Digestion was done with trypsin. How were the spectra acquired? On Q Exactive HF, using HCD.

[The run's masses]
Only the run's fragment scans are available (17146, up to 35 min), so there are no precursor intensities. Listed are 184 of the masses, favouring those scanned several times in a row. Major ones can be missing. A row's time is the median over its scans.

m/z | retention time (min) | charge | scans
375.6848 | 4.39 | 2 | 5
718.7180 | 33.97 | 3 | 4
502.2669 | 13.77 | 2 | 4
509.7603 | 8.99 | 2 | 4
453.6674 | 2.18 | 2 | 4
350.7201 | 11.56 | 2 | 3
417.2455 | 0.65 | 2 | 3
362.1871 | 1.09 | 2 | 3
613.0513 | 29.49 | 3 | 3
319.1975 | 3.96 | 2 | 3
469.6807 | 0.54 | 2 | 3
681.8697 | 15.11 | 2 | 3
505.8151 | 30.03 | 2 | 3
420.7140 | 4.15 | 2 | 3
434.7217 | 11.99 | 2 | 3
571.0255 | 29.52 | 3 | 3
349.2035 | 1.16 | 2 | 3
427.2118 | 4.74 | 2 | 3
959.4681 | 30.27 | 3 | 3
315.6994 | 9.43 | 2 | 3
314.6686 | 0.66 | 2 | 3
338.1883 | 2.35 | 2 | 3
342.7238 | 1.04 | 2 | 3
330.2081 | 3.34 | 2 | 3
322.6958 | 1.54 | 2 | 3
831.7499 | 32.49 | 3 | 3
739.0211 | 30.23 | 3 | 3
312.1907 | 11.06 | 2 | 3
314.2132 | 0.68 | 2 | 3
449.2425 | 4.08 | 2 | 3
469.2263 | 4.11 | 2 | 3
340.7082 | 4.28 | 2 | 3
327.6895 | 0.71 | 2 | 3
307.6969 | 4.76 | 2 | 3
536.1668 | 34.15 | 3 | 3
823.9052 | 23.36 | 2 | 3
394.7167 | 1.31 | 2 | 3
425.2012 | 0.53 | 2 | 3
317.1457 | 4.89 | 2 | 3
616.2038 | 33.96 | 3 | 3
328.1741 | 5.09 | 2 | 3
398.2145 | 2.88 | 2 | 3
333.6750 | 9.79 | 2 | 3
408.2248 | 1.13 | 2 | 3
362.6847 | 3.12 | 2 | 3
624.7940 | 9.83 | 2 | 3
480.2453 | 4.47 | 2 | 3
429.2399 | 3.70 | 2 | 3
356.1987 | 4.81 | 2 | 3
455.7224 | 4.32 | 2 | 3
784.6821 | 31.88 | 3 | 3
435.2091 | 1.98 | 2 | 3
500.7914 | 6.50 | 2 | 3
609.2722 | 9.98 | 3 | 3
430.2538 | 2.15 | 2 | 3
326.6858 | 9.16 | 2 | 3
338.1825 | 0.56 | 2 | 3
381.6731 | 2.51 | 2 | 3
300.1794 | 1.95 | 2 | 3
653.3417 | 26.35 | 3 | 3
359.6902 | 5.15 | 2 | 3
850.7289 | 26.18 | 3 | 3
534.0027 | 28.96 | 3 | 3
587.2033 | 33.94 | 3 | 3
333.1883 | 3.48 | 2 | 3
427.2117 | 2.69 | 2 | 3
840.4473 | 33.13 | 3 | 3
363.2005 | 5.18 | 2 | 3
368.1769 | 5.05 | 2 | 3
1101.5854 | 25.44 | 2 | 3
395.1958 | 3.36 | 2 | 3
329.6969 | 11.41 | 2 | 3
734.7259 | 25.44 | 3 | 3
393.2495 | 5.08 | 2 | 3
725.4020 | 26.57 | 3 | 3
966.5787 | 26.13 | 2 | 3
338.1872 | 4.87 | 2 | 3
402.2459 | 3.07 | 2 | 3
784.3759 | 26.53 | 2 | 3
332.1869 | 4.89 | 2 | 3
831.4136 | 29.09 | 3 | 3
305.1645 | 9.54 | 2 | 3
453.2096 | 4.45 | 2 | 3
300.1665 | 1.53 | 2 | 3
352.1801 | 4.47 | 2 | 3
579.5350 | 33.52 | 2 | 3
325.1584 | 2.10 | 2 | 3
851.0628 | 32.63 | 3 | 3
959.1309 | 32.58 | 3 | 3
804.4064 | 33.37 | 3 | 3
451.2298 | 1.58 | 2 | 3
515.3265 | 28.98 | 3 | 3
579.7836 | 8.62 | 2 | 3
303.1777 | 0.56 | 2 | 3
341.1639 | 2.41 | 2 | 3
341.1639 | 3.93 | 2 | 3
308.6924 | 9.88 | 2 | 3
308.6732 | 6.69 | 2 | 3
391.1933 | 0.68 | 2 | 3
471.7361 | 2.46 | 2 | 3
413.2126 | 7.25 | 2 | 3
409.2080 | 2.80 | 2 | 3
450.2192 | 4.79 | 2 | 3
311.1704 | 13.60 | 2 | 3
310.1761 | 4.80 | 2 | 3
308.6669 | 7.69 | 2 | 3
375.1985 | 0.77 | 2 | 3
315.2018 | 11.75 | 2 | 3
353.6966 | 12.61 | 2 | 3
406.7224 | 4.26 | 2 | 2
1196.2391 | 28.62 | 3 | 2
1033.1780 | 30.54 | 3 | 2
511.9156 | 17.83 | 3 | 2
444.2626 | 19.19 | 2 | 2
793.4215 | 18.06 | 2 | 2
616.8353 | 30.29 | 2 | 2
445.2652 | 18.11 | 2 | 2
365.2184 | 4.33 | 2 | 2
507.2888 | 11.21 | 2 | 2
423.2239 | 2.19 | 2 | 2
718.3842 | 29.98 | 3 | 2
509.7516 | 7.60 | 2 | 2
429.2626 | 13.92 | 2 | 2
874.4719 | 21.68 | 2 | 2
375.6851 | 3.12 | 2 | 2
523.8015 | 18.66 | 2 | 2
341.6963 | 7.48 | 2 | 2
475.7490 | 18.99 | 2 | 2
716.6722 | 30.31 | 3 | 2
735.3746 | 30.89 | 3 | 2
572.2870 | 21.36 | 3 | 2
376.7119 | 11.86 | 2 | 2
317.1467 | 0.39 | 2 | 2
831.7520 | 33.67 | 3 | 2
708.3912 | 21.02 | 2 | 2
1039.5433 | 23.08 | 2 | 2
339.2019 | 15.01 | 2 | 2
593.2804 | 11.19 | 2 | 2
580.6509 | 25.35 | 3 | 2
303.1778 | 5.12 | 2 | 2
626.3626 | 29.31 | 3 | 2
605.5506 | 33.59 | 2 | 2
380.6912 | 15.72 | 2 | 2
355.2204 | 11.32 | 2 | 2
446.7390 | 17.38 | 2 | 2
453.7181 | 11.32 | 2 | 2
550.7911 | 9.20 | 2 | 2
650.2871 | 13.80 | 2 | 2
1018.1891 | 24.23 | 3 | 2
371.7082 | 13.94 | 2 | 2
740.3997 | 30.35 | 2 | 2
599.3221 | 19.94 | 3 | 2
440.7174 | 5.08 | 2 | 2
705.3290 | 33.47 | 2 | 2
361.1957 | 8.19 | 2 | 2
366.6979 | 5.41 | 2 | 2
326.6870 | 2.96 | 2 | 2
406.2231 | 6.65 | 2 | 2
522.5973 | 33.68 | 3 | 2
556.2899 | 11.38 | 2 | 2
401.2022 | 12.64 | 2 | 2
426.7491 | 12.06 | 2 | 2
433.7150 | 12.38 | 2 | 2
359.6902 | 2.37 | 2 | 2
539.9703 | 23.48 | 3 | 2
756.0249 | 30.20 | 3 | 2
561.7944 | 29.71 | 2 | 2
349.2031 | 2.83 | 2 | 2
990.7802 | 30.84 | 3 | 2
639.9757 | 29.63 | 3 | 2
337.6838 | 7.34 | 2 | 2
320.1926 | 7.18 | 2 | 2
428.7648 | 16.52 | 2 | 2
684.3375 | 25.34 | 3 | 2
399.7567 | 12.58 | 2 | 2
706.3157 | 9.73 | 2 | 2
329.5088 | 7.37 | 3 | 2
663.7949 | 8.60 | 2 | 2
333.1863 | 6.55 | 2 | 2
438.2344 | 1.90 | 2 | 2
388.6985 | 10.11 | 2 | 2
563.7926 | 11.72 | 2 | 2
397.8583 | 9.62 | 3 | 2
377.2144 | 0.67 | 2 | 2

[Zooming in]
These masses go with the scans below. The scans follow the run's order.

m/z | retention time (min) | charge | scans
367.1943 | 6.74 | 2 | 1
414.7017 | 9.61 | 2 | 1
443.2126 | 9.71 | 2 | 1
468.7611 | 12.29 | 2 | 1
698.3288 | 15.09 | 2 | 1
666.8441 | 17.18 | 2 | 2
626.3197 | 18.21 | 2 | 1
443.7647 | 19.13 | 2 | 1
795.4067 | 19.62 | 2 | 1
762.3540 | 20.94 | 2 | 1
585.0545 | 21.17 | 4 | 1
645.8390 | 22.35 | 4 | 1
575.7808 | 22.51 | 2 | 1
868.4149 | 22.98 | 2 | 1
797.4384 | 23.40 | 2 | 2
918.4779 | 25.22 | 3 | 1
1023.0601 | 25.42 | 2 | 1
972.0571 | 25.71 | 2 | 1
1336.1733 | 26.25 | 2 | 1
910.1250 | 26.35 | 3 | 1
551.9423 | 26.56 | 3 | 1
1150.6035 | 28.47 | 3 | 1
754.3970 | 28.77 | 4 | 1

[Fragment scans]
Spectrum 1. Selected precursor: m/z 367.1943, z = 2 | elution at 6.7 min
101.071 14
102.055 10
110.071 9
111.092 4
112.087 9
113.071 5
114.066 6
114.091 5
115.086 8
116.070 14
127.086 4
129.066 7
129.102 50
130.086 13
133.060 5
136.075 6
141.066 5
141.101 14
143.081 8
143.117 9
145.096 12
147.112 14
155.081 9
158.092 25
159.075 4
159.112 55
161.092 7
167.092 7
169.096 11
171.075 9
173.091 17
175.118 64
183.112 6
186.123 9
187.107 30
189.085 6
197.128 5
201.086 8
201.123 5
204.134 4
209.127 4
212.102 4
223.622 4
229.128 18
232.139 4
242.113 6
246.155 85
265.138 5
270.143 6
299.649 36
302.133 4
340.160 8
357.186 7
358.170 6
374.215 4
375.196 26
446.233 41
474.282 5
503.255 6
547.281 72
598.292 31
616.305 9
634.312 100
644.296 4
Peak assignments:
m/z 102.055: imm(E)
m/z 112.087: imm(R-NH3)
m/z 145.096: internal TA-CO
m/z 155.081: internal TA-H2O
m/z 158.092: y1-NH3
m/z 159.112: a2
m/z 161.092: internal ST-CO
m/z 169.096: b2-H2O
m/z 171.075: internal ST-H2O
m/z 173.091: internal TA
m/z 175.118: y1
m/z 187.107: b2
m/z 189.085: internal ST
m/z 201.086: internal AE
m/z 223.622: y4^2
m/z 229.128: y2-NH3
m/z 246.155: y2
m/z 265.138: y5-H2O^2
m/z 270.143: b3-H2O
m/z 302.133: internal TAE
m/z 357.186: y3-H2O
m/z 358.170: y3-NH3
m/z 375.196: y3
m/z 446.233: y4
m/z 547.281: y5
m/z 616.305: y6-H2O
m/z 634.312: y6
Candidate peptides: {"VSTAEAR": "very strong, 99%"}

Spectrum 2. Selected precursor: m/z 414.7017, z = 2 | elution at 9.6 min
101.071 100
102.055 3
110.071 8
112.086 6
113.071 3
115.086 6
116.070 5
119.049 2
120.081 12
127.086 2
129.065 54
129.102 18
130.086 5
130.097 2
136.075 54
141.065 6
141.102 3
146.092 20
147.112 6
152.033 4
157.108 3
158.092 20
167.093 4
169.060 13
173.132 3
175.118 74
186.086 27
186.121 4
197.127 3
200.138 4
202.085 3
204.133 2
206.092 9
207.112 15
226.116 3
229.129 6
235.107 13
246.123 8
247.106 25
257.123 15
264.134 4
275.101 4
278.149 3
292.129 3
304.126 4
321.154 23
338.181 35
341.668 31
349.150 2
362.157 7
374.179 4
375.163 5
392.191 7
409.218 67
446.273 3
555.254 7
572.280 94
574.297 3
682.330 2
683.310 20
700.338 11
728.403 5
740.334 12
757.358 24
Peak assignments:
m/z 101.071: a2
m/z 112.086: imm(R-NH3)
m/z 129.065: b2
m/z 136.075: imm(Y)
m/z 157.108: y1-H2O
m/z 158.092: y1-NH3
m/z 175.118: y1
m/z 186.086: internal GQ
m/z 207.112: internal YA-CO
m/z 229.129: a3
m/z 235.107: internal YA
m/z 257.123: b3
m/z 264.134: internal QY-CO
m/z 292.129: internal QY
m/z 321.154: y2-NH3
m/z 338.181: y2
m/z 349.150: internal GQY
m/z 392.191: y3-NH3
m/z 409.218: y3
m/z 555.254: y4-NH3
m/z 572.280: y4
m/z 683.310: y5-NH3
m/z 700.338: y5
m/z 740.334: y6-NH3
m/z 757.358: y6
Candidate peptides: {"AGQYAYR": "very strong, 99%"}

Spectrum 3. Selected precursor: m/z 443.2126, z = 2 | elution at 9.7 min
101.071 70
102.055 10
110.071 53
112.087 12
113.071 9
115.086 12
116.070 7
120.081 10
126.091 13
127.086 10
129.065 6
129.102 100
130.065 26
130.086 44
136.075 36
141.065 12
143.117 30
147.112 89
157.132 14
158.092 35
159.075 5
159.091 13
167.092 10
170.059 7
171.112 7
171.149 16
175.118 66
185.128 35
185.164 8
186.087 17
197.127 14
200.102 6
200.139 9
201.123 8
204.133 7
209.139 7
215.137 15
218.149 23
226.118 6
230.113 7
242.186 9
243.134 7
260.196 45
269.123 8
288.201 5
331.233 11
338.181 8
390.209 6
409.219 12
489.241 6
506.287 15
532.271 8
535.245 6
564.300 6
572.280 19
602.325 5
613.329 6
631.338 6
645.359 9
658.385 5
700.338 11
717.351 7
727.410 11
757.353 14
Relative to scan 2, this peptide measures about 57.02 Da heavier. Shared peaks include scan 2's y1, y2, y3, y4, y5 and y6. Moved by the same mass: that scan's b2 to 186.087.
Peak assignments:
m/z 101.071: a1
m/z 112.087: imm(R-NH3)
m/z 129.065: b1
m/z 136.075: imm(Y)
m/z 158.092: a2
m/z 175.118: y1
m/z 186.087: b2
m/z 338.181: y2
m/z 409.219: y3
m/z 572.280: y4
m/z 700.338: y5
m/z 757.353: y6
Candidate peptides: {"(+57.02)-AGQYAYR": "strong, 85%"}

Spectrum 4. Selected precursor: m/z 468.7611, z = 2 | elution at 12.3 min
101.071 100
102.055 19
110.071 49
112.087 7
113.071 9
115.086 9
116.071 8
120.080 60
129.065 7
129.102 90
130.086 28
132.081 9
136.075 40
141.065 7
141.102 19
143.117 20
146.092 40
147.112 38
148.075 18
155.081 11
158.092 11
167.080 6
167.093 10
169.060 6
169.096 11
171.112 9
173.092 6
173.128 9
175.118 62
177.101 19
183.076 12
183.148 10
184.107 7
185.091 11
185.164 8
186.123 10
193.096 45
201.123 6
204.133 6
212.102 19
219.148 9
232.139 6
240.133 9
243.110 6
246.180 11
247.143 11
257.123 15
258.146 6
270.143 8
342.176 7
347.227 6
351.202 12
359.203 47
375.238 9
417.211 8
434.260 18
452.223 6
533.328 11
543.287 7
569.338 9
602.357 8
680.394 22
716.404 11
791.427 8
Peak assignments:
m/z 101.071: a1
m/z 120.080: imm(F)
m/z 129.065: b1
m/z 129.102: y1-H2O
m/z 130.086: y1-NH3
m/z 147.112: y1
m/z 246.180: y2
m/z 257.123: b2
m/z 347.227: y3
m/z 434.260: y4
m/z 533.328: y5
m/z 680.394: y6
m/z 791.427: y7-NH3
Candidate peptides: {"(+57.02)-AQFVSTVK": "strong, 90%"}

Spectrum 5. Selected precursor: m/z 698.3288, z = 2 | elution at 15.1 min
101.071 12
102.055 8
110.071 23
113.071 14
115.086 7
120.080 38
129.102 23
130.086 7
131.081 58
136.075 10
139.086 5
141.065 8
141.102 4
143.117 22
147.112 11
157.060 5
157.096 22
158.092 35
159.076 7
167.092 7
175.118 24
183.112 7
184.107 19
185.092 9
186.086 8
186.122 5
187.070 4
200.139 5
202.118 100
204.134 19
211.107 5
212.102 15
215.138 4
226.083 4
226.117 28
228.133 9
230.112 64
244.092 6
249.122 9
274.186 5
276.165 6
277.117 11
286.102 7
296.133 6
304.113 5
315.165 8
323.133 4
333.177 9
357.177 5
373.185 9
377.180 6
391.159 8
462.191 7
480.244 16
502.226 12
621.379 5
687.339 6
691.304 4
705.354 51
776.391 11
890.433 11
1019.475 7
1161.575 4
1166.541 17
Peak assignments:
m/z 101.071: imm(Q)
m/z 102.055: imm(E)
m/z 120.080: imm(F)
m/z 129.102: y1-H2O
m/z 130.086: y1-NH3
m/z 131.081: a1
m/z 147.112: y1
m/z 158.092: internal NA-CO
m/z 159.076: b1
m/z 186.086: internal NA
m/z 186.122: y2-H2O
m/z 187.070: internal EG
m/z 202.118: a2
m/z 204.134: y2
m/z 212.102: b2-H2O
m/z 226.083: internal EN-H2O
m/z 226.117: internal PQ
m/z 230.112: b2
m/z 244.092: internal EN
m/z 249.122: internal FE-CO
m/z 277.117: internal FE
m/z 315.165: y3-H2O
m/z 333.177: y3
m/z 373.185: internal PQF
m/z 377.180: b3
m/z 391.159: internal FEN
m/z 480.244: y4
m/z 502.226: internal PQFE
m/z 687.339: y6-H2O
m/z 691.304: b6
m/z 705.354: y6
m/z 776.391: y7
m/z 890.433: y8
m/z 1019.475: y9
m/z 1166.541: y10
Candidate peptides: {"(+57.02)-TAFENAPQFEGK": "strong, 85%"}

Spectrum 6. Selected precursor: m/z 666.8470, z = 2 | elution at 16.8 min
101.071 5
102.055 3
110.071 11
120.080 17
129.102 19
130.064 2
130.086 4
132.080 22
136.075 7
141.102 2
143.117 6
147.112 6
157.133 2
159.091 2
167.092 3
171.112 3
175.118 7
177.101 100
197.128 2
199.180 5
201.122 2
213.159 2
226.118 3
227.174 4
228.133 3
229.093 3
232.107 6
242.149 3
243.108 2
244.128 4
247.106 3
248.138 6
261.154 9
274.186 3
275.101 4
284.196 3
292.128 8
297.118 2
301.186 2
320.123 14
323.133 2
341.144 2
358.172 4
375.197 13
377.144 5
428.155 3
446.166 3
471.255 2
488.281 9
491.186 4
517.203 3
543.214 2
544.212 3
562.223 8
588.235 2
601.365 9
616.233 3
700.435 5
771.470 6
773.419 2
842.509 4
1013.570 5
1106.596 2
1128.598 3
Peak assignments:
m/z 120.080: imm(F)
m/z 129.102: y1-H2O
m/z 130.086: y1-NH3
m/z 143.117: internal AV-CO
m/z 147.112: y1
m/z 171.112: internal AV
m/z 177.101: a1
m/z 199.180: internal LL-CO
m/z 213.159: internal VL
m/z 227.174: internal LL
m/z 228.133: internal LN
m/z 229.093: internal NN
m/z 242.149: internal AAV
m/z 243.108: internal GNA
m/z 244.128: y2-NH3
m/z 261.154: y2
m/z 284.196: internal AVL
m/z 292.128: a2
m/z 320.123: b2
m/z 358.172: y3-NH3
m/z 375.197: y3
m/z 377.144: b3
m/z 471.255: y4-NH3
m/z 488.281: y4
m/z 491.186: b4
m/z 544.212: b5-H2O
m/z 562.223: b5
m/z 601.365: y5
m/z 616.233: b6-NH3
m/z 700.435: y6
m/z 771.470: y7
m/z 842.509: y8
m/z 1013.570: y10
m/z 1128.598: y11
Candidate peptides: {"(+57.02)-FDGNAAVLLNNK": "strong, 85%"}

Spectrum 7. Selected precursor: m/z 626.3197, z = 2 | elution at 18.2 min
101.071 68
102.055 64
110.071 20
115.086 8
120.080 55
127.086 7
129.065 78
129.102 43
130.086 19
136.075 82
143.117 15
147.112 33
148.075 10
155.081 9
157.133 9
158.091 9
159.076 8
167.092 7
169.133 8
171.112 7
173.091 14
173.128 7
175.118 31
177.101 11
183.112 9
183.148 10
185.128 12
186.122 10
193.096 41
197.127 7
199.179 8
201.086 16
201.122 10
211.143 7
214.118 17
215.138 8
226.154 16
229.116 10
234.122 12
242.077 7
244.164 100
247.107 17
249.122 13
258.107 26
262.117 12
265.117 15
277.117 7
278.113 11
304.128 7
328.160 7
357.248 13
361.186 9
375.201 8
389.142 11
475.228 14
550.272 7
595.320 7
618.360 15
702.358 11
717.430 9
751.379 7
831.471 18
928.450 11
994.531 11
Peak assignments:
m/z 101.071: a2
m/z 102.055: imm(E)
m/z 120.080: imm(F)
m/z 129.065: b2
m/z 129.102: y1-H2O
m/z 130.086: y1-NH3
m/z 136.075: imm(Y)
m/z 147.112: y1
m/z 173.091: internal AE-CO
m/z 183.148: internal LP-CO
m/z 186.122: internal NV-CO
m/z 201.086: internal AE
m/z 211.143: internal LP
m/z 214.118: internal NV
m/z 226.154: y2-H2O
m/z 234.122: internal NF-CO
m/z 244.164: y2
m/z 258.107: b3
m/z 262.117: internal NF
m/z 278.113: internal YN
m/z 328.160: internal NVN
m/z 357.248: y3
m/z 361.186: internal VNF
m/z 375.201: internal NFL
m/z 475.228: internal NVNF
m/z 618.360: y5
m/z 717.430: y6
m/z 831.471: y7
m/z 994.531: y8
Candidate peptides: {"GAEYNVNFLPK": "very strong, 99%"}

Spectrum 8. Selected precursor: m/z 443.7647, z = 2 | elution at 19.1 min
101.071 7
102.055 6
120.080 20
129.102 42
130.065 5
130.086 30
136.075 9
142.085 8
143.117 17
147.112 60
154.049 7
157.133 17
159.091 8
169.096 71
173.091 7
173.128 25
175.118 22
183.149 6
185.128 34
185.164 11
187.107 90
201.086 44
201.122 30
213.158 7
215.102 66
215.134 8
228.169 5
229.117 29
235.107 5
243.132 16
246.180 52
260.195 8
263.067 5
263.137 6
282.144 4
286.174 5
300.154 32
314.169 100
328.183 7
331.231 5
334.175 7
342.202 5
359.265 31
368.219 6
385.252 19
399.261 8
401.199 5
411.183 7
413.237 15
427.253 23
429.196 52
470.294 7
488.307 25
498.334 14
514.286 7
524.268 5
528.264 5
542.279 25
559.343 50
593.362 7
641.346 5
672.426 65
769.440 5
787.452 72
Peak assignments:
m/z 102.055: imm(E)
m/z 129.102: y1-H2O
m/z 130.086: y1-NH3
m/z 147.112: y1
m/z 157.133: internal LA-CO
m/z 173.091: internal AE-CO
m/z 185.128: internal LA
m/z 185.164: internal LV-CO
m/z 187.107: a2
m/z 201.086: internal AE
m/z 201.122: internal DL-CO
m/z 213.158: internal LV
m/z 215.102: b2
m/z 228.169: y2-H2O
m/z 229.117: internal DL
m/z 243.132: internal EL
m/z 246.180: y2
m/z 300.154: internal DLA
m/z 314.169: internal LAE
m/z 328.183: b3
m/z 342.202: internal ELV
m/z 359.265: y3
m/z 413.237: internal AELV
m/z 427.253: internal LAEL
m/z 429.196: internal DLAE
m/z 470.294: y4-H2O
m/z 488.307: y4
m/z 528.264: b5
m/z 559.343: y5
m/z 641.346: b6
m/z 672.426: y6
m/z 769.440: y7-H2O
m/z 787.452: y7
Candidate peptides: {"VDLAELVK": "very strong, 99%"}

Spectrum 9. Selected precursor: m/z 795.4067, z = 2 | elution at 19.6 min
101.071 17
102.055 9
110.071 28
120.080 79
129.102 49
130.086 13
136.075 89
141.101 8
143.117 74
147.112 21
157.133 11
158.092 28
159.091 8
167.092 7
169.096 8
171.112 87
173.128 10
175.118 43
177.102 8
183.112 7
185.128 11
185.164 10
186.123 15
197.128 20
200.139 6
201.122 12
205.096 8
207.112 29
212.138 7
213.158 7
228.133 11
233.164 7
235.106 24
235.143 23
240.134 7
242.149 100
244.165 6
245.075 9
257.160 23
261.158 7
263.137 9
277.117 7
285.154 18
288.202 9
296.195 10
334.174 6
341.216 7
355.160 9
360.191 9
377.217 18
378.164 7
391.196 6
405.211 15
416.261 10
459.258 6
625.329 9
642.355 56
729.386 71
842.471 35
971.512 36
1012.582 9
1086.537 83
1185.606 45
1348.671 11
Peak assignments:
m/z 101.071: imm(Q)
m/z 102.055: imm(E)
m/z 136.075: imm(Y)
m/z 143.117: a2
m/z 157.133: internal LA-CO
m/z 158.092: y1-NH3
m/z 171.112: b2
m/z 173.128: internal LS-CO
m/z 175.118: y1
m/z 183.112: internal LS-H2O
m/z 185.128: internal LA
m/z 201.122: internal LS
m/z 207.112: internal AY-CO
m/z 235.106: internal AY
m/z 235.143: internal YV-CO
m/z 242.149: b3
m/z 245.075: internal DE
m/z 263.137: internal YV
m/z 288.202: y2
m/z 334.174: internal AYV
m/z 355.160: internal PEQ
m/z 377.217: a4
m/z 378.164: internal YVD
m/z 405.211: b4
m/z 416.261: y3
m/z 625.329: y5-NH3
m/z 642.355: y5
m/z 729.386: y6
m/z 842.471: y7
m/z 971.512: y8
m/z 1086.537: y9
m/z 1185.606: y10
m/z 1348.671: y11
Candidate peptides: {"GLAYVDELSPEQIR": "very strong, 99%"}

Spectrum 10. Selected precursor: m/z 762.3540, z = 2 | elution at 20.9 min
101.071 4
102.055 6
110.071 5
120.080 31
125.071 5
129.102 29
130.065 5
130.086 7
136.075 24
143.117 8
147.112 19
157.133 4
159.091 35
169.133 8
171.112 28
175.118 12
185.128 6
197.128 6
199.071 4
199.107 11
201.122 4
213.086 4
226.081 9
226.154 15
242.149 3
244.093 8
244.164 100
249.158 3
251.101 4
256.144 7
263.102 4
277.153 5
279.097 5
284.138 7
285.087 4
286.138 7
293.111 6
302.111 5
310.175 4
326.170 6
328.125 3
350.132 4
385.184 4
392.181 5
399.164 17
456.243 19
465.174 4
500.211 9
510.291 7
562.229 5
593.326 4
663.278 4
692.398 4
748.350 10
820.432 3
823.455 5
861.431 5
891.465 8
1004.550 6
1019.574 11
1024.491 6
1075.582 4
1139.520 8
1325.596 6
Peak assignments:
m/z 102.055: imm(E)
m/z 129.102: y1-H2O
m/z 130.086: y1-NH3
m/z 136.075: imm(Y)
m/z 147.112: y1
m/z 159.091: imm(W)
m/z 171.112: a2
m/z 199.107: b2
m/z 213.086: internal PD
m/z 226.154: y2-H2O
m/z 244.164: y2
m/z 249.158: internal YL-CO
m/z 251.101: internal DY-CO
m/z 256.144: internal PW-CO
m/z 277.153: internal YL
m/z 279.097: internal DY
m/z 284.138: internal PW
m/z 293.111: internal YE
m/z 302.111: internal WD
m/z 385.184: b3
m/z 392.181: internal DYL
m/z 399.164: internal PWD
m/z 456.243: y4
m/z 465.174: internal WDY
m/z 500.211: b4
m/z 562.229: internal PWDY
m/z 663.278: b5
m/z 748.350: y6
m/z 861.431: y7
m/z 1024.491: y8
m/z 1139.520: y9
m/z 1325.596: y10
Candidate peptides: {"TPWDYLYEPDPK": "very strong, 99%"}

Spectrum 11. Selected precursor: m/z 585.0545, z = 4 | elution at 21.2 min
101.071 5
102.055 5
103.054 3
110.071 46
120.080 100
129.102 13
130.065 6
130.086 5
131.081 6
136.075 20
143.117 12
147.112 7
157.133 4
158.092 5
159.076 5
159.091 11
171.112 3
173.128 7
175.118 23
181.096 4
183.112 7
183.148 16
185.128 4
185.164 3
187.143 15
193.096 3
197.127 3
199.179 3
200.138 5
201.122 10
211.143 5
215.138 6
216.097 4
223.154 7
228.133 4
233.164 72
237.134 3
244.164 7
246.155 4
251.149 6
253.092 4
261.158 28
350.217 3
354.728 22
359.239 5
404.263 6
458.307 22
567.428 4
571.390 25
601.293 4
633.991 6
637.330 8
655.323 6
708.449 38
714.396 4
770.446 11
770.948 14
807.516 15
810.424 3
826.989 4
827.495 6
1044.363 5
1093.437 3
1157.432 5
Peak assignments:
m/z 102.055: imm(E)
m/z 110.071: imm(H)
m/z 120.080: imm(F)
m/z 131.081: internal SA-CO
m/z 157.133: internal LA-CO
m/z 158.092: y1-NH3
m/z 159.076: internal SA
m/z 173.128: internal IS-CO
m/z 175.118: y1
m/z 183.112: internal IS-H2O
m/z 185.128: internal LA
m/z 200.138: internal NI-CO
m/z 201.122: internal IS
m/z 216.097: internal SAG
m/z 223.154: internal HI-CO
m/z 228.133: internal NI
m/z 233.164: a2
m/z 237.134: internal VH
m/z 246.155: y2
m/z 251.149: internal HI
m/z 253.092: internal HD
m/z 261.158: b2
m/z 350.217: internal IVH
m/z 354.728: y6^2
m/z 359.239: y3
m/z 404.263: y7^2
m/z 458.307: y4
m/z 571.390: y5
m/z 655.323: y18^3
m/z 708.449: y6
m/z 807.516: y7
m/z 810.424: y14^2
Candidate peptides: {"IFISAGEHDM(+15.99)ADNIVHIVLAR": "very strong, 99%"}

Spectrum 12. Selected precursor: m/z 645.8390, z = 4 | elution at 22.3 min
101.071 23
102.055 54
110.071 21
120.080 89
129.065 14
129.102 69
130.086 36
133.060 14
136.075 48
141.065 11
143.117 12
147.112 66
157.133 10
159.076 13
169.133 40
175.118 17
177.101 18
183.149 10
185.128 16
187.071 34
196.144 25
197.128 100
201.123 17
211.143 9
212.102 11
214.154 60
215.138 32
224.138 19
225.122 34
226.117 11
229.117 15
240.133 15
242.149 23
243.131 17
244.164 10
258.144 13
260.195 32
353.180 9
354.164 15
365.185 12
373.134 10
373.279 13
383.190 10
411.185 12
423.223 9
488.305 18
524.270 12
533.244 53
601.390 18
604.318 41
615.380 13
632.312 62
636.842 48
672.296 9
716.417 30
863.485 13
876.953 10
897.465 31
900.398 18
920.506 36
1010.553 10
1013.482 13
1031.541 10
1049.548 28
Peak assignments:
m/z 102.055: imm(E)
m/z 120.080: imm(F)
m/z 129.102: y1-H2O
m/z 130.086: y1-NH3
m/z 136.075: imm(Y)
m/z 147.112: y1
m/z 258.144: y2-H2O
m/z 365.185: b6^2
m/z 373.134: internal ADAD
m/z 383.190: internal PVAD
m/z 423.223: y3
m/z 524.270: y4
m/z 533.244: b4
m/z 604.318: a5
m/z 632.312: b5
m/z 876.953: y15^2
m/z 897.465: y7
m/z 1010.553: y8
Candidate peptides: {"DRFNVPVADADIEKLPYITFEK": "strong, 90%"}

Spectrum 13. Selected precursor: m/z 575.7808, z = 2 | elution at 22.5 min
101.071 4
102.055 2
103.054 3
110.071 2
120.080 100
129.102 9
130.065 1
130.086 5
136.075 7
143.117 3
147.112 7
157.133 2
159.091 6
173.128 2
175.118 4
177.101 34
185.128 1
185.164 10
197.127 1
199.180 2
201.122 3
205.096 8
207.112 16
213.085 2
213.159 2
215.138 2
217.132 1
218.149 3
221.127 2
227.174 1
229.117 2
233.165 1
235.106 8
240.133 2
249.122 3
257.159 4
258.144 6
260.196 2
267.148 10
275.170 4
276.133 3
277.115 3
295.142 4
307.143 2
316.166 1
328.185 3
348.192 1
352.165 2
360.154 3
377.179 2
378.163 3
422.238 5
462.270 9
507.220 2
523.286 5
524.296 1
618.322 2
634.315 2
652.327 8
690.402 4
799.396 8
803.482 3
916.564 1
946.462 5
Peak assignments:
m/z 101.071: imm(Q)
m/z 102.055: imm(E)
m/z 120.080: imm(F)
m/z 129.102: y1-H2O
m/z 130.086: y1-NH3
m/z 147.112: y1
m/z 177.101: a2
m/z 205.096: b2
m/z 221.127: internal TF-CO
m/z 249.122: internal TF
m/z 257.159: y2-H2O
m/z 258.144: y2-NH3
m/z 267.148: internal FF-CO
m/z 275.170: y2
m/z 276.133: internal FQ
m/z 277.115: internal FE
m/z 295.142: internal FF
m/z 352.165: b3
m/z 360.154: internal FET-H2O
m/z 377.179: internal TFQ
m/z 378.163: internal FET
m/z 422.238: y3
m/z 523.286: y4
m/z 634.315: y5-H2O
m/z 652.327: y5
m/z 799.396: y6
m/z 946.462: y7
Candidate peptides: {"GFFFETFQK": "very strong, 99%"}

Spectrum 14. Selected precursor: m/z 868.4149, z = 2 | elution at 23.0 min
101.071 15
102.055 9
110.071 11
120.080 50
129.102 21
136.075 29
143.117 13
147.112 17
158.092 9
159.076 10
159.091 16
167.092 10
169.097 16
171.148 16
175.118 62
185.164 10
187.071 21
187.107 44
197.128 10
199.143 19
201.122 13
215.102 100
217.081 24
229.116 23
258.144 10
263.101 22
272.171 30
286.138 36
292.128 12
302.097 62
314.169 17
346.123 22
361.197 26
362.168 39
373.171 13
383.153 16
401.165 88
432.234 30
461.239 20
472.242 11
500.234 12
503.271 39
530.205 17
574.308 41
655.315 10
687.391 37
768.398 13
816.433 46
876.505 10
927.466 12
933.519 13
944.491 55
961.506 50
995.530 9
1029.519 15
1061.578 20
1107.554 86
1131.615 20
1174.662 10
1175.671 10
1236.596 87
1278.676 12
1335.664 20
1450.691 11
Peak assignments:
m/z 101.071: imm(Q)
m/z 102.055: imm(E)
m/z 136.075: imm(Y)
m/z 158.092: y1-NH3
m/z 159.076: internal DA-CO
m/z 159.091: imm(W)
m/z 175.118: y1
m/z 187.071: internal DA
m/z 187.107: a2
m/z 201.122: internal VE-CO
m/z 215.102: b2
m/z 229.116: internal VE
m/z 258.144: a3
m/z 286.138: b3
m/z 292.128: internal YQ
m/z 302.097: internal DAD
m/z 314.169: internal ELA
m/z 361.197: y2
m/z 373.171: a4
m/z 383.153: b4-H2O
m/z 401.165: b4
m/z 432.234: y3
m/z 472.242: a5
m/z 500.234: b5
m/z 503.271: y4
m/z 574.308: y5
m/z 687.391: y6
m/z 816.433: y7
m/z 927.466: y8-NH3
m/z 944.491: y8
m/z 1107.554: y9
m/z 1236.596: y10
m/z 1335.664: y11
m/z 1450.691: y12
Candidate peptides: {"VDADVEYQELAAAWR": "very strong, 99%"}

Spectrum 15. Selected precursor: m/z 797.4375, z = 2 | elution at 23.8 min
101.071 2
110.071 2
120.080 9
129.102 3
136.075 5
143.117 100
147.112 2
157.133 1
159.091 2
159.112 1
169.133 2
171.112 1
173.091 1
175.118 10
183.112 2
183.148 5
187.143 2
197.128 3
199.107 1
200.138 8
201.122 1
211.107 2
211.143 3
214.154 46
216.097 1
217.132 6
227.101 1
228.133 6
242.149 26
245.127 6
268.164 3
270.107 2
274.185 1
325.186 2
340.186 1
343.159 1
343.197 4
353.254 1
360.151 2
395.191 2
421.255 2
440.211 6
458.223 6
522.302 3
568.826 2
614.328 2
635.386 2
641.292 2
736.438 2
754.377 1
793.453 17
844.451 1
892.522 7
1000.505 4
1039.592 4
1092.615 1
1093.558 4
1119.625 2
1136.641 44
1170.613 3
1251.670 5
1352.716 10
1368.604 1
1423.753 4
Peak assignments:
m/z 120.080: imm(F)
m/z 143.117: a1
m/z 171.112: b1
m/z 173.091: internal AT
m/z 175.118: y1
m/z 214.154: a2
m/z 217.132: internal PF-CO
m/z 242.149: b2
m/z 245.127: internal PF
m/z 274.185: y2
m/z 325.186: b3-H2O
m/z 343.197: b3
m/z 360.151: internal DPF
m/z 421.255: y3
m/z 440.211: b4-H2O
m/z 458.223: b4
m/z 522.302: y4
m/z 568.826: y10^2
m/z 635.386: y5
m/z 736.438: y6
m/z 793.453: y7
m/z 892.522: y8
m/z 1039.592: y9
m/z 1119.625: y10-NH3
m/z 1136.641: y10
m/z 1251.670: y11
m/z 1352.716: y12
m/z 1423.753: y13
Candidate peptides: {"(+57.02)-IATDPFVGTLTFVR": "strong, 90%"}

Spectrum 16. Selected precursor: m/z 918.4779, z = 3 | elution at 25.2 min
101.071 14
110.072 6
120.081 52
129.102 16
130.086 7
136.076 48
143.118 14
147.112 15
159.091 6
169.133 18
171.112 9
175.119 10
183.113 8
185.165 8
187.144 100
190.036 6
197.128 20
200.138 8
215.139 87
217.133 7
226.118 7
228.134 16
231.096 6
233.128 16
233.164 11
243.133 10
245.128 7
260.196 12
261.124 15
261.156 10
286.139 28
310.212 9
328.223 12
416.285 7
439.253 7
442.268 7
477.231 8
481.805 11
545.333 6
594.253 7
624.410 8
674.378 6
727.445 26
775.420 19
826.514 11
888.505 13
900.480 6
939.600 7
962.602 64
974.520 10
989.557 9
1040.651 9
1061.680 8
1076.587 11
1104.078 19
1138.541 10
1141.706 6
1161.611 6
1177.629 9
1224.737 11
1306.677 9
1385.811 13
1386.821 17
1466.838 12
Peak assignments:
m/z 101.071: imm(Q)
m/z 120.081: imm(F)
m/z 129.102: y1-H2O
m/z 130.086: y1-NH3
m/z 147.112: y1
m/z 233.164: a2
m/z 260.196: y2
m/z 261.156: b2
m/z 286.139: internal EGV
m/z 310.212: internal PVI
m/z 416.285: y4
m/z 439.253: internal PVIE
m/z 477.231: b4
m/z 545.333: y5
m/z 674.378: y6
m/z 775.420: y7
m/z 888.505: y8
m/z 989.557: y9
m/z 1076.587: y10
m/z 1138.541: b10
m/z 1177.629: y11
m/z 1306.677: y12
Candidate peptides: {"IFTDLQSEGFPVIETSTLTEEGVIK": "very strong, 99%"}

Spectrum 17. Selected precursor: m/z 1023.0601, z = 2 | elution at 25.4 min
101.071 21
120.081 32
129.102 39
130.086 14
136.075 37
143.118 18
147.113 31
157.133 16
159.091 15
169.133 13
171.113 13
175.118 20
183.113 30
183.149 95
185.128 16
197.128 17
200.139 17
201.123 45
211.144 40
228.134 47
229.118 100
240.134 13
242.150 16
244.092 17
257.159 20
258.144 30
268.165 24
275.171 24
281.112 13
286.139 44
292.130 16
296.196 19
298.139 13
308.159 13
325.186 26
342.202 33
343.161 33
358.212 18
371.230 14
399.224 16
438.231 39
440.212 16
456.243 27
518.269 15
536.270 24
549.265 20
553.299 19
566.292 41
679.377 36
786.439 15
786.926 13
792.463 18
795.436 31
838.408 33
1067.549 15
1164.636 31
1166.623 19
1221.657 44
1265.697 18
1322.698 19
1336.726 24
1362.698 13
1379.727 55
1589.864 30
Peak assignments:
m/z 101.071: imm(Q)
m/z 120.081: imm(F)
m/z 129.102: y1-H2O
m/z 130.086: y1-NH3
m/z 136.075: imm(Y)
m/z 143.118: internal IG-CO
m/z 147.113: y1
m/z 171.113: internal IG
m/z 183.149: internal PI-CO
m/z 200.139: internal LN-CO
m/z 201.123: a2
m/z 211.144: internal PI
m/z 228.134: internal LN
m/z 229.118: b2
m/z 242.150: internal QL
m/z 257.159: y2-H2O
m/z 258.144: y2-NH3
m/z 268.165: internal PIG
m/z 275.171: y2
m/z 292.130: internal QY
m/z 325.186: internal LNP
m/z 342.202: b3
m/z 343.161: internal DLN
m/z 438.231: y3
m/z 440.212: internal DLNP
m/z 456.243: b4
m/z 536.270: b5-NH3
m/z 549.265: y4-NH3
m/z 553.299: b5
m/z 566.292: y4
m/z 679.377: y5
m/z 786.439: y14-H2O^2
m/z 786.926: y14-NH3^2
m/z 792.463: y6
m/z 795.436: y14^2
m/z 1164.636: y9
m/z 1221.657: y10
m/z 1322.698: y11
m/z 1362.698: y12-NH3
m/z 1379.727: y12
m/z 1589.864: y14
Candidate peptides: {"IDLNPIGTGPFQLLQYQK": "strong, 90%"}

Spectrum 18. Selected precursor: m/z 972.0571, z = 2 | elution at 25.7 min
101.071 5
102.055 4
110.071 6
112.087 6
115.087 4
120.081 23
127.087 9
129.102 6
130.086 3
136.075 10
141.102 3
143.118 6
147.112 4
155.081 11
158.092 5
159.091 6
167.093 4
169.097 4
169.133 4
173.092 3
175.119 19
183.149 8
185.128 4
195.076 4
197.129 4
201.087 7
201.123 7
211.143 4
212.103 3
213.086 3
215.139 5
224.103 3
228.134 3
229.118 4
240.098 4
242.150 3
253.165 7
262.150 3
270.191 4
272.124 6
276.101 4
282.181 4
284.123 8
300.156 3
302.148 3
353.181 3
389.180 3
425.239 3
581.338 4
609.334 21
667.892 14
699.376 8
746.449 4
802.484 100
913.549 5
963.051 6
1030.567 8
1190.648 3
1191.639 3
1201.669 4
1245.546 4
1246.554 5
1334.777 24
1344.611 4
Peak assignments:
m/z 101.071: imm(Q)
m/z 112.087: imm(R-NH3)
m/z 158.092: y1-NH3
m/z 175.119: y1
m/z 183.149: internal PL-CO
m/z 185.128: internal LA
m/z 197.129: a2
m/z 201.123: internal LS
m/z 211.143: internal PL
m/z 228.134: internal VQ
m/z 229.118: internal LD
m/z 262.150: y2
m/z 270.191: internal IR
m/z 282.181: internal PLA
m/z 302.148: y3-NH3
m/z 389.180: y4-NH3
m/z 581.338: a5
m/z 609.334: b5
m/z 667.892: y13^2
m/z 802.484: y15^2
m/z 913.549: y9
m/z 963.051: p-H2O^2
m/z 1030.567: b9
m/z 1334.777: y13
Candidate peptides: {"(-17.03)-QLDIRPPVQPLALLSGSR": "strong, 90%"}

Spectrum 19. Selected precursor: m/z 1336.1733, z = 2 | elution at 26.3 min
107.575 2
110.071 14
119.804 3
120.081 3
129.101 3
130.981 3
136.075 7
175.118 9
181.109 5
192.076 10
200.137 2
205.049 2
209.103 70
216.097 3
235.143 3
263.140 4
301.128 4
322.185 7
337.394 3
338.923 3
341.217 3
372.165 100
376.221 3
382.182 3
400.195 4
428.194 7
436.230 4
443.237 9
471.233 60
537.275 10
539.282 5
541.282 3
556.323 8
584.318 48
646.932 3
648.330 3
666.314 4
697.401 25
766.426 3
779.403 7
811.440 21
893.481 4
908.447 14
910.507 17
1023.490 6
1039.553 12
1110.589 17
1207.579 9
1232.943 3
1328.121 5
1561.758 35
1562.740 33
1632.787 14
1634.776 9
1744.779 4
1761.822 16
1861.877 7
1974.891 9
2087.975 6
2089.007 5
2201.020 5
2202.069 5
Peak assignments:
m/z 110.071: imm(H)
m/z 120.081: imm(F)
m/z 136.075: imm(Y)
m/z 175.118: y1
m/z 181.109: a2
m/z 209.103: b2
m/z 216.097: internal TN
m/z 235.143: internal YV-CO
m/z 263.140: internal YV
m/z 301.128: internal HY
m/z 322.185: y2
m/z 341.217: internal LLN
m/z 372.165: b3
m/z 376.221: internal YVL
m/z 400.195: internal HYV
m/z 436.230: y3
m/z 443.237: a4
m/z 471.233: b4
m/z 537.275: y4
m/z 539.282: internal PQEAI
m/z 556.323: a5
m/z 584.318: b5
m/z 666.314: y5
m/z 697.401: b6
m/z 779.403: y6
m/z 811.440: b7
m/z 893.481: b8-NH3
m/z 908.447: y7
m/z 910.507: b8
m/z 1039.553: b9
m/z 1110.589: b10
m/z 1207.579: y10
m/z 1561.758: y13
m/z 1632.787: y14
m/z 1744.779: y15-NH3
m/z 1761.822: y15
Candidate peptides: {"AHYVLLNVEAPQEAIDELETNFR": "very strong, 99%"}

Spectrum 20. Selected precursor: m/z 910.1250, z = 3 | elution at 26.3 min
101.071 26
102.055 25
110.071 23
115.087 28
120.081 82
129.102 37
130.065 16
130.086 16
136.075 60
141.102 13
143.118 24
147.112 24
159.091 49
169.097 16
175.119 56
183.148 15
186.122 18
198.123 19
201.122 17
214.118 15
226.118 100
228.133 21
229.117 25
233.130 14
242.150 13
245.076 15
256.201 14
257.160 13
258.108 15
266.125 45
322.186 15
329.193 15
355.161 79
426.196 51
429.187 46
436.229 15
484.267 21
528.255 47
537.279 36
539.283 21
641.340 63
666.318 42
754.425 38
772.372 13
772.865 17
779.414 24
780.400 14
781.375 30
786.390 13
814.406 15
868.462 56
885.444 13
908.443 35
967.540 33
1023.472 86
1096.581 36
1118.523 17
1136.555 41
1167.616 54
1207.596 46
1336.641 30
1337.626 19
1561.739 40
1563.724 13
Compared with scan 19, the neutral mass is about 57.02 Da heavier. The peaks in common include that scan's y2, y3, y4, y5, y6, y7, y10 and y13. Shifted by that mass: that scan's b2 to 266.125, b3 to 429.187, b4 to 528.255, b5 to 641.340, b6 to 754.425.
Peak assignments:
m/z 101.071: a1
m/z 102.055: imm(E)
m/z 110.071: imm(H)
m/z 120.081: imm(F)
m/z 136.075: imm(Y)
m/z 141.102: internal AP-CO
m/z 169.097: internal AP
m/z 175.119: y1
m/z 186.122: internal NV-CO
m/z 198.123: internal PQ-CO
m/z 201.122: internal VE-CO
m/z 214.118: internal NV
m/z 226.118: internal PQ
m/z 228.133: internal LN
m/z 229.117: internal VE
m/z 245.076: internal DE
m/z 258.108: internal QE
m/z 266.125: b2
m/z 322.186: y2
m/z 355.161: internal PQE
m/z 426.196: internal EAPQ
m/z 429.187: b3
m/z 436.229: y3
m/z 484.267: b8^2
m/z 528.255: b4
m/z 537.279: y4
m/z 539.283: internal PQEAI
m/z 641.340: b5
m/z 666.318: y5
m/z 754.425: b6
m/z 772.372: y13-H2O^2
m/z 772.865: y13-NH3^2
m/z 779.414: y6
m/z 781.375: y13^2
m/z 868.462: b7
m/z 908.443: y7
m/z 967.540: b8
m/z 1023.472: y8
m/z 1096.581: b9
m/z 1136.555: y9
m/z 1167.616: b10
m/z 1207.596: y10
m/z 1336.641: y11
m/z 1561.739: y13
Candidate peptides: {"(+57.02)-AHYVLLNVEAPQEAIDELETNFR": "weak, 60%", "AH(+57.02)YVLLNVEAPQEAIDELETNFR": "very weak, 15%"}
These differ only in where the modification sits.

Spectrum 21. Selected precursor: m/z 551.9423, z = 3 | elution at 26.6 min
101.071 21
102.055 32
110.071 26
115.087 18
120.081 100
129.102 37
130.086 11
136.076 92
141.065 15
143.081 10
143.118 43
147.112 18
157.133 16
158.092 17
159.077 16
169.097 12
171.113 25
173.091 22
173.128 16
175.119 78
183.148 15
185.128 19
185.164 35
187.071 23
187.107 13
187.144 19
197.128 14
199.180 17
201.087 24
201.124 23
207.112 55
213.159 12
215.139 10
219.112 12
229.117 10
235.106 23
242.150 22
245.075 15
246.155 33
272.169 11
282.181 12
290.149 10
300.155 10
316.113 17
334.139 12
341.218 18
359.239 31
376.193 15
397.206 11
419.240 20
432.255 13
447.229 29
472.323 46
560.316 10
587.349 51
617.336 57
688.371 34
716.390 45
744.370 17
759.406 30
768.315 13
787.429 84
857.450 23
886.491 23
Peak assignments:
m/z 102.055: imm(E)
m/z 115.087: internal AA-CO
m/z 120.081: imm(F)
m/z 136.076: imm(Y)
m/z 143.081: internal AA
m/z 143.118: internal AV-CO
m/z 157.133: internal IA-CO
m/z 158.092: y1-NH3
m/z 171.113: internal AV
m/z 173.091: internal AE-CO
m/z 175.119: y1
m/z 185.128: internal IA
m/z 201.087: internal AE
m/z 201.124: internal DL-CO
m/z 207.112: a2
m/z 219.112: internal FA
m/z 229.117: internal DL
m/z 235.106: b2
m/z 242.150: internal AAV
m/z 245.075: internal ED
m/z 246.155: y2
m/z 290.149: internal FAA
m/z 300.155: internal VAE
m/z 316.113: internal AED
m/z 334.139: internal DFA
m/z 359.239: y3
m/z 472.323: y4
m/z 587.349: y5
m/z 716.390: y6
m/z 768.315: b7
m/z 787.429: y7
m/z 886.491: y8
Candidate peptides: {"AYEDFAAVAEDLIAR": "very strong, 99%"}

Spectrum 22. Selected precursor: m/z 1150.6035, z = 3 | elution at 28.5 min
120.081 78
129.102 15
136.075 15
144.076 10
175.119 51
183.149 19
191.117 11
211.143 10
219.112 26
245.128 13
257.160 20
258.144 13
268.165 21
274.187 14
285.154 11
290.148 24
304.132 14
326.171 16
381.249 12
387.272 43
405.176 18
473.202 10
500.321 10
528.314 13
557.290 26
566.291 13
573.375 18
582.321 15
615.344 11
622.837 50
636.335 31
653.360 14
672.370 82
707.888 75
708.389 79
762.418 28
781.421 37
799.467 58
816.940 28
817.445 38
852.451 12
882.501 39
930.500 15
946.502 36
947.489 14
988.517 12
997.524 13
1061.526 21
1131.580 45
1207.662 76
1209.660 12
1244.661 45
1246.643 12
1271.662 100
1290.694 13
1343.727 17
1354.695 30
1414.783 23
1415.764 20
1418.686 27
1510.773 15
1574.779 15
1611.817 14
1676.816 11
Peak assignments:
m/z 120.081: imm(F)
m/z 175.119: y1
m/z 183.149: internal PI-CO
m/z 191.117: internal AF-CO
m/z 211.143: internal PI
m/z 219.112: internal AF
m/z 245.128: b2
m/z 257.160: y2-NH3
m/z 258.144: internal GIS
m/z 268.165: internal PIG
m/z 274.187: y2
m/z 290.148: internal AFA
m/z 304.132: internal GVM(+15.99)
m/z 326.171: internal PLD
m/z 381.249: internal PIGI
m/z 387.272: y3
m/z 473.202: internal M(+15.99)PLD
m/z 500.321: a5
m/z 528.314: b5
m/z 573.375: y5
m/z 615.344: b6
m/z 636.335: y11^2
m/z 762.418: b7
m/z 799.467: y7
m/z 882.501: y8-CH4SO
m/z 930.500: b9
m/z 946.502: y8
m/z 997.524: y9-CH4SO
m/z 1061.526: y9
m/z 1131.580: b12
m/z 1207.662: y11-CH4SO
m/z 1244.661: b13
m/z 1271.662: y11
m/z 1343.727: b14
m/z 1354.695: y12-CH4SO
m/z 1414.783: b15
m/z 1418.686: y12
m/z 1574.779: y14
Candidate peptides: {"FPIGISFPAGSGLVAFAAATGVM(+15.99)PLDM(+15.99)PESVLVR": "moderate, 80%", "PFIGISFPAGSGLVAFAAATGVM(+15.99)PLDM(+15.99)PESVLVR": "very weak, 10%"}
The peaks leave doubt about the order of one residue pair.

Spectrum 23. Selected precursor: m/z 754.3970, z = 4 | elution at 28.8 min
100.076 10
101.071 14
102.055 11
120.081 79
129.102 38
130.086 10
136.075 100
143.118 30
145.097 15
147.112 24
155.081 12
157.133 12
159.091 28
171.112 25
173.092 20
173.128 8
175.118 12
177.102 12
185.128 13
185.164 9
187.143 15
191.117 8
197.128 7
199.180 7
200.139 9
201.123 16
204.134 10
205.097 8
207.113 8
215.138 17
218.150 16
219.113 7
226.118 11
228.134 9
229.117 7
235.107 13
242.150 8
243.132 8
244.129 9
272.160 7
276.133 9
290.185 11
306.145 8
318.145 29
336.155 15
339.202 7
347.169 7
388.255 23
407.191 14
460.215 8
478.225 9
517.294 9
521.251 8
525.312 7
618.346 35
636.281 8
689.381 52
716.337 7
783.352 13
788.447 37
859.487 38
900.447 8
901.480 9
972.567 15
Peak assignments:
m/z 102.055: imm(E)
m/z 120.081: imm(F)
m/z 129.102: y1-H2O
m/z 130.086: y1-NH3
m/z 136.075: imm(Y)
m/z 143.118: internal AV-CO
m/z 145.097: a2
m/z 147.112: y1
m/z 155.081: b2-H2O
m/z 157.133: internal AI-CO
m/z 171.112: internal AV
m/z 173.092: b2
m/z 177.102: internal FG-CO
m/z 185.128: internal AI
m/z 191.117: internal AF-CO
m/z 200.139: y2-H2O
m/z 201.123: y2-NH3
m/z 205.097: internal FG
m/z 207.113: internal YA-CO
m/z 215.138: internal IE-CO
m/z 218.150: y2
m/z 219.113: internal AF
m/z 235.107: internal YA
m/z 242.150: internal AVA
m/z 243.132: internal IE
m/z 244.129: internal KD
m/z 272.160: internal VAT
m/z 276.133: internal AFG
m/z 306.145: internal YAA
m/z 318.145: b3-H2O
m/z 336.155: b3
m/z 347.169: internal AAFG
m/z 388.255: y4
m/z 407.191: b4
m/z 460.215: b5-H2O
m/z 478.225: b5
m/z 517.294: y5
m/z 618.346: y6
m/z 689.381: y7
m/z 788.447: y8
m/z 859.487: y9
m/z 972.567: y10
Candidate peptides: {"ATYAAFGFAATAAIETKDEIIAVATEGLAK": "strong, 90%"}

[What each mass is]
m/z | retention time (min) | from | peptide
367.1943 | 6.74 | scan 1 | VSTAEAR
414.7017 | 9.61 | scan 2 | AGQYAYR
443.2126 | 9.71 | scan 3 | (+57.02)-AGQYAYR
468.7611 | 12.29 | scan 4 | (+57.02)-AQFVSTVK
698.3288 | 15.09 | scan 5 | (+57.02)-TAFENAPQFEGK
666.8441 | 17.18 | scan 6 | (+57.02)-FDGNAAVLLNNK
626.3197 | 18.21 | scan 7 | GAEYNVNFLPK
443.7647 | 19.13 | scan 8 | VDLAELVK
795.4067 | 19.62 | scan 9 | GLAYVDELSPEQIR
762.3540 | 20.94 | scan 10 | TPWDYLYEPDPK
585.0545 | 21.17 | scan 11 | IFISAGEHDM(+15.99)ADNIVHIVLAR
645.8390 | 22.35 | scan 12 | DRFNVPVADADIEKLPYITFEK
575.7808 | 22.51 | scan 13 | GFFFETFQK
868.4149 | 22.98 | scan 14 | VDADVEYQELAAAWR
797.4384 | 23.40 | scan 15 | (+57.02)-IATDPFVGTLTFVR
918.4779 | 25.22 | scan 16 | IFTDLQSEGFPVIETSTLTEEGVIK
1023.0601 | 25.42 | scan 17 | IDLNPIGTGPFQLLQYQK
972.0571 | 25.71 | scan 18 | (-17.03)-QLDIRPPVQPLALLSGSR
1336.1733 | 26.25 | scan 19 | AHYVLLNVEAPQEAIDELETNFR
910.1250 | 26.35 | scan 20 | (+57.02)-AHYVLLNVEAPQEAIDELETNFR (uncertain)
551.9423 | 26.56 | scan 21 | AYEDFAAVAEDLIAR
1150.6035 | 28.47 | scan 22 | FPIGISFPAGSGLVAFAAATGVM(+15.99)PLDM(+15.99)PESVLVR (uncertain)
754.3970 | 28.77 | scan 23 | ATYAAFGFAATAAIETKDEIIAVATEGLAK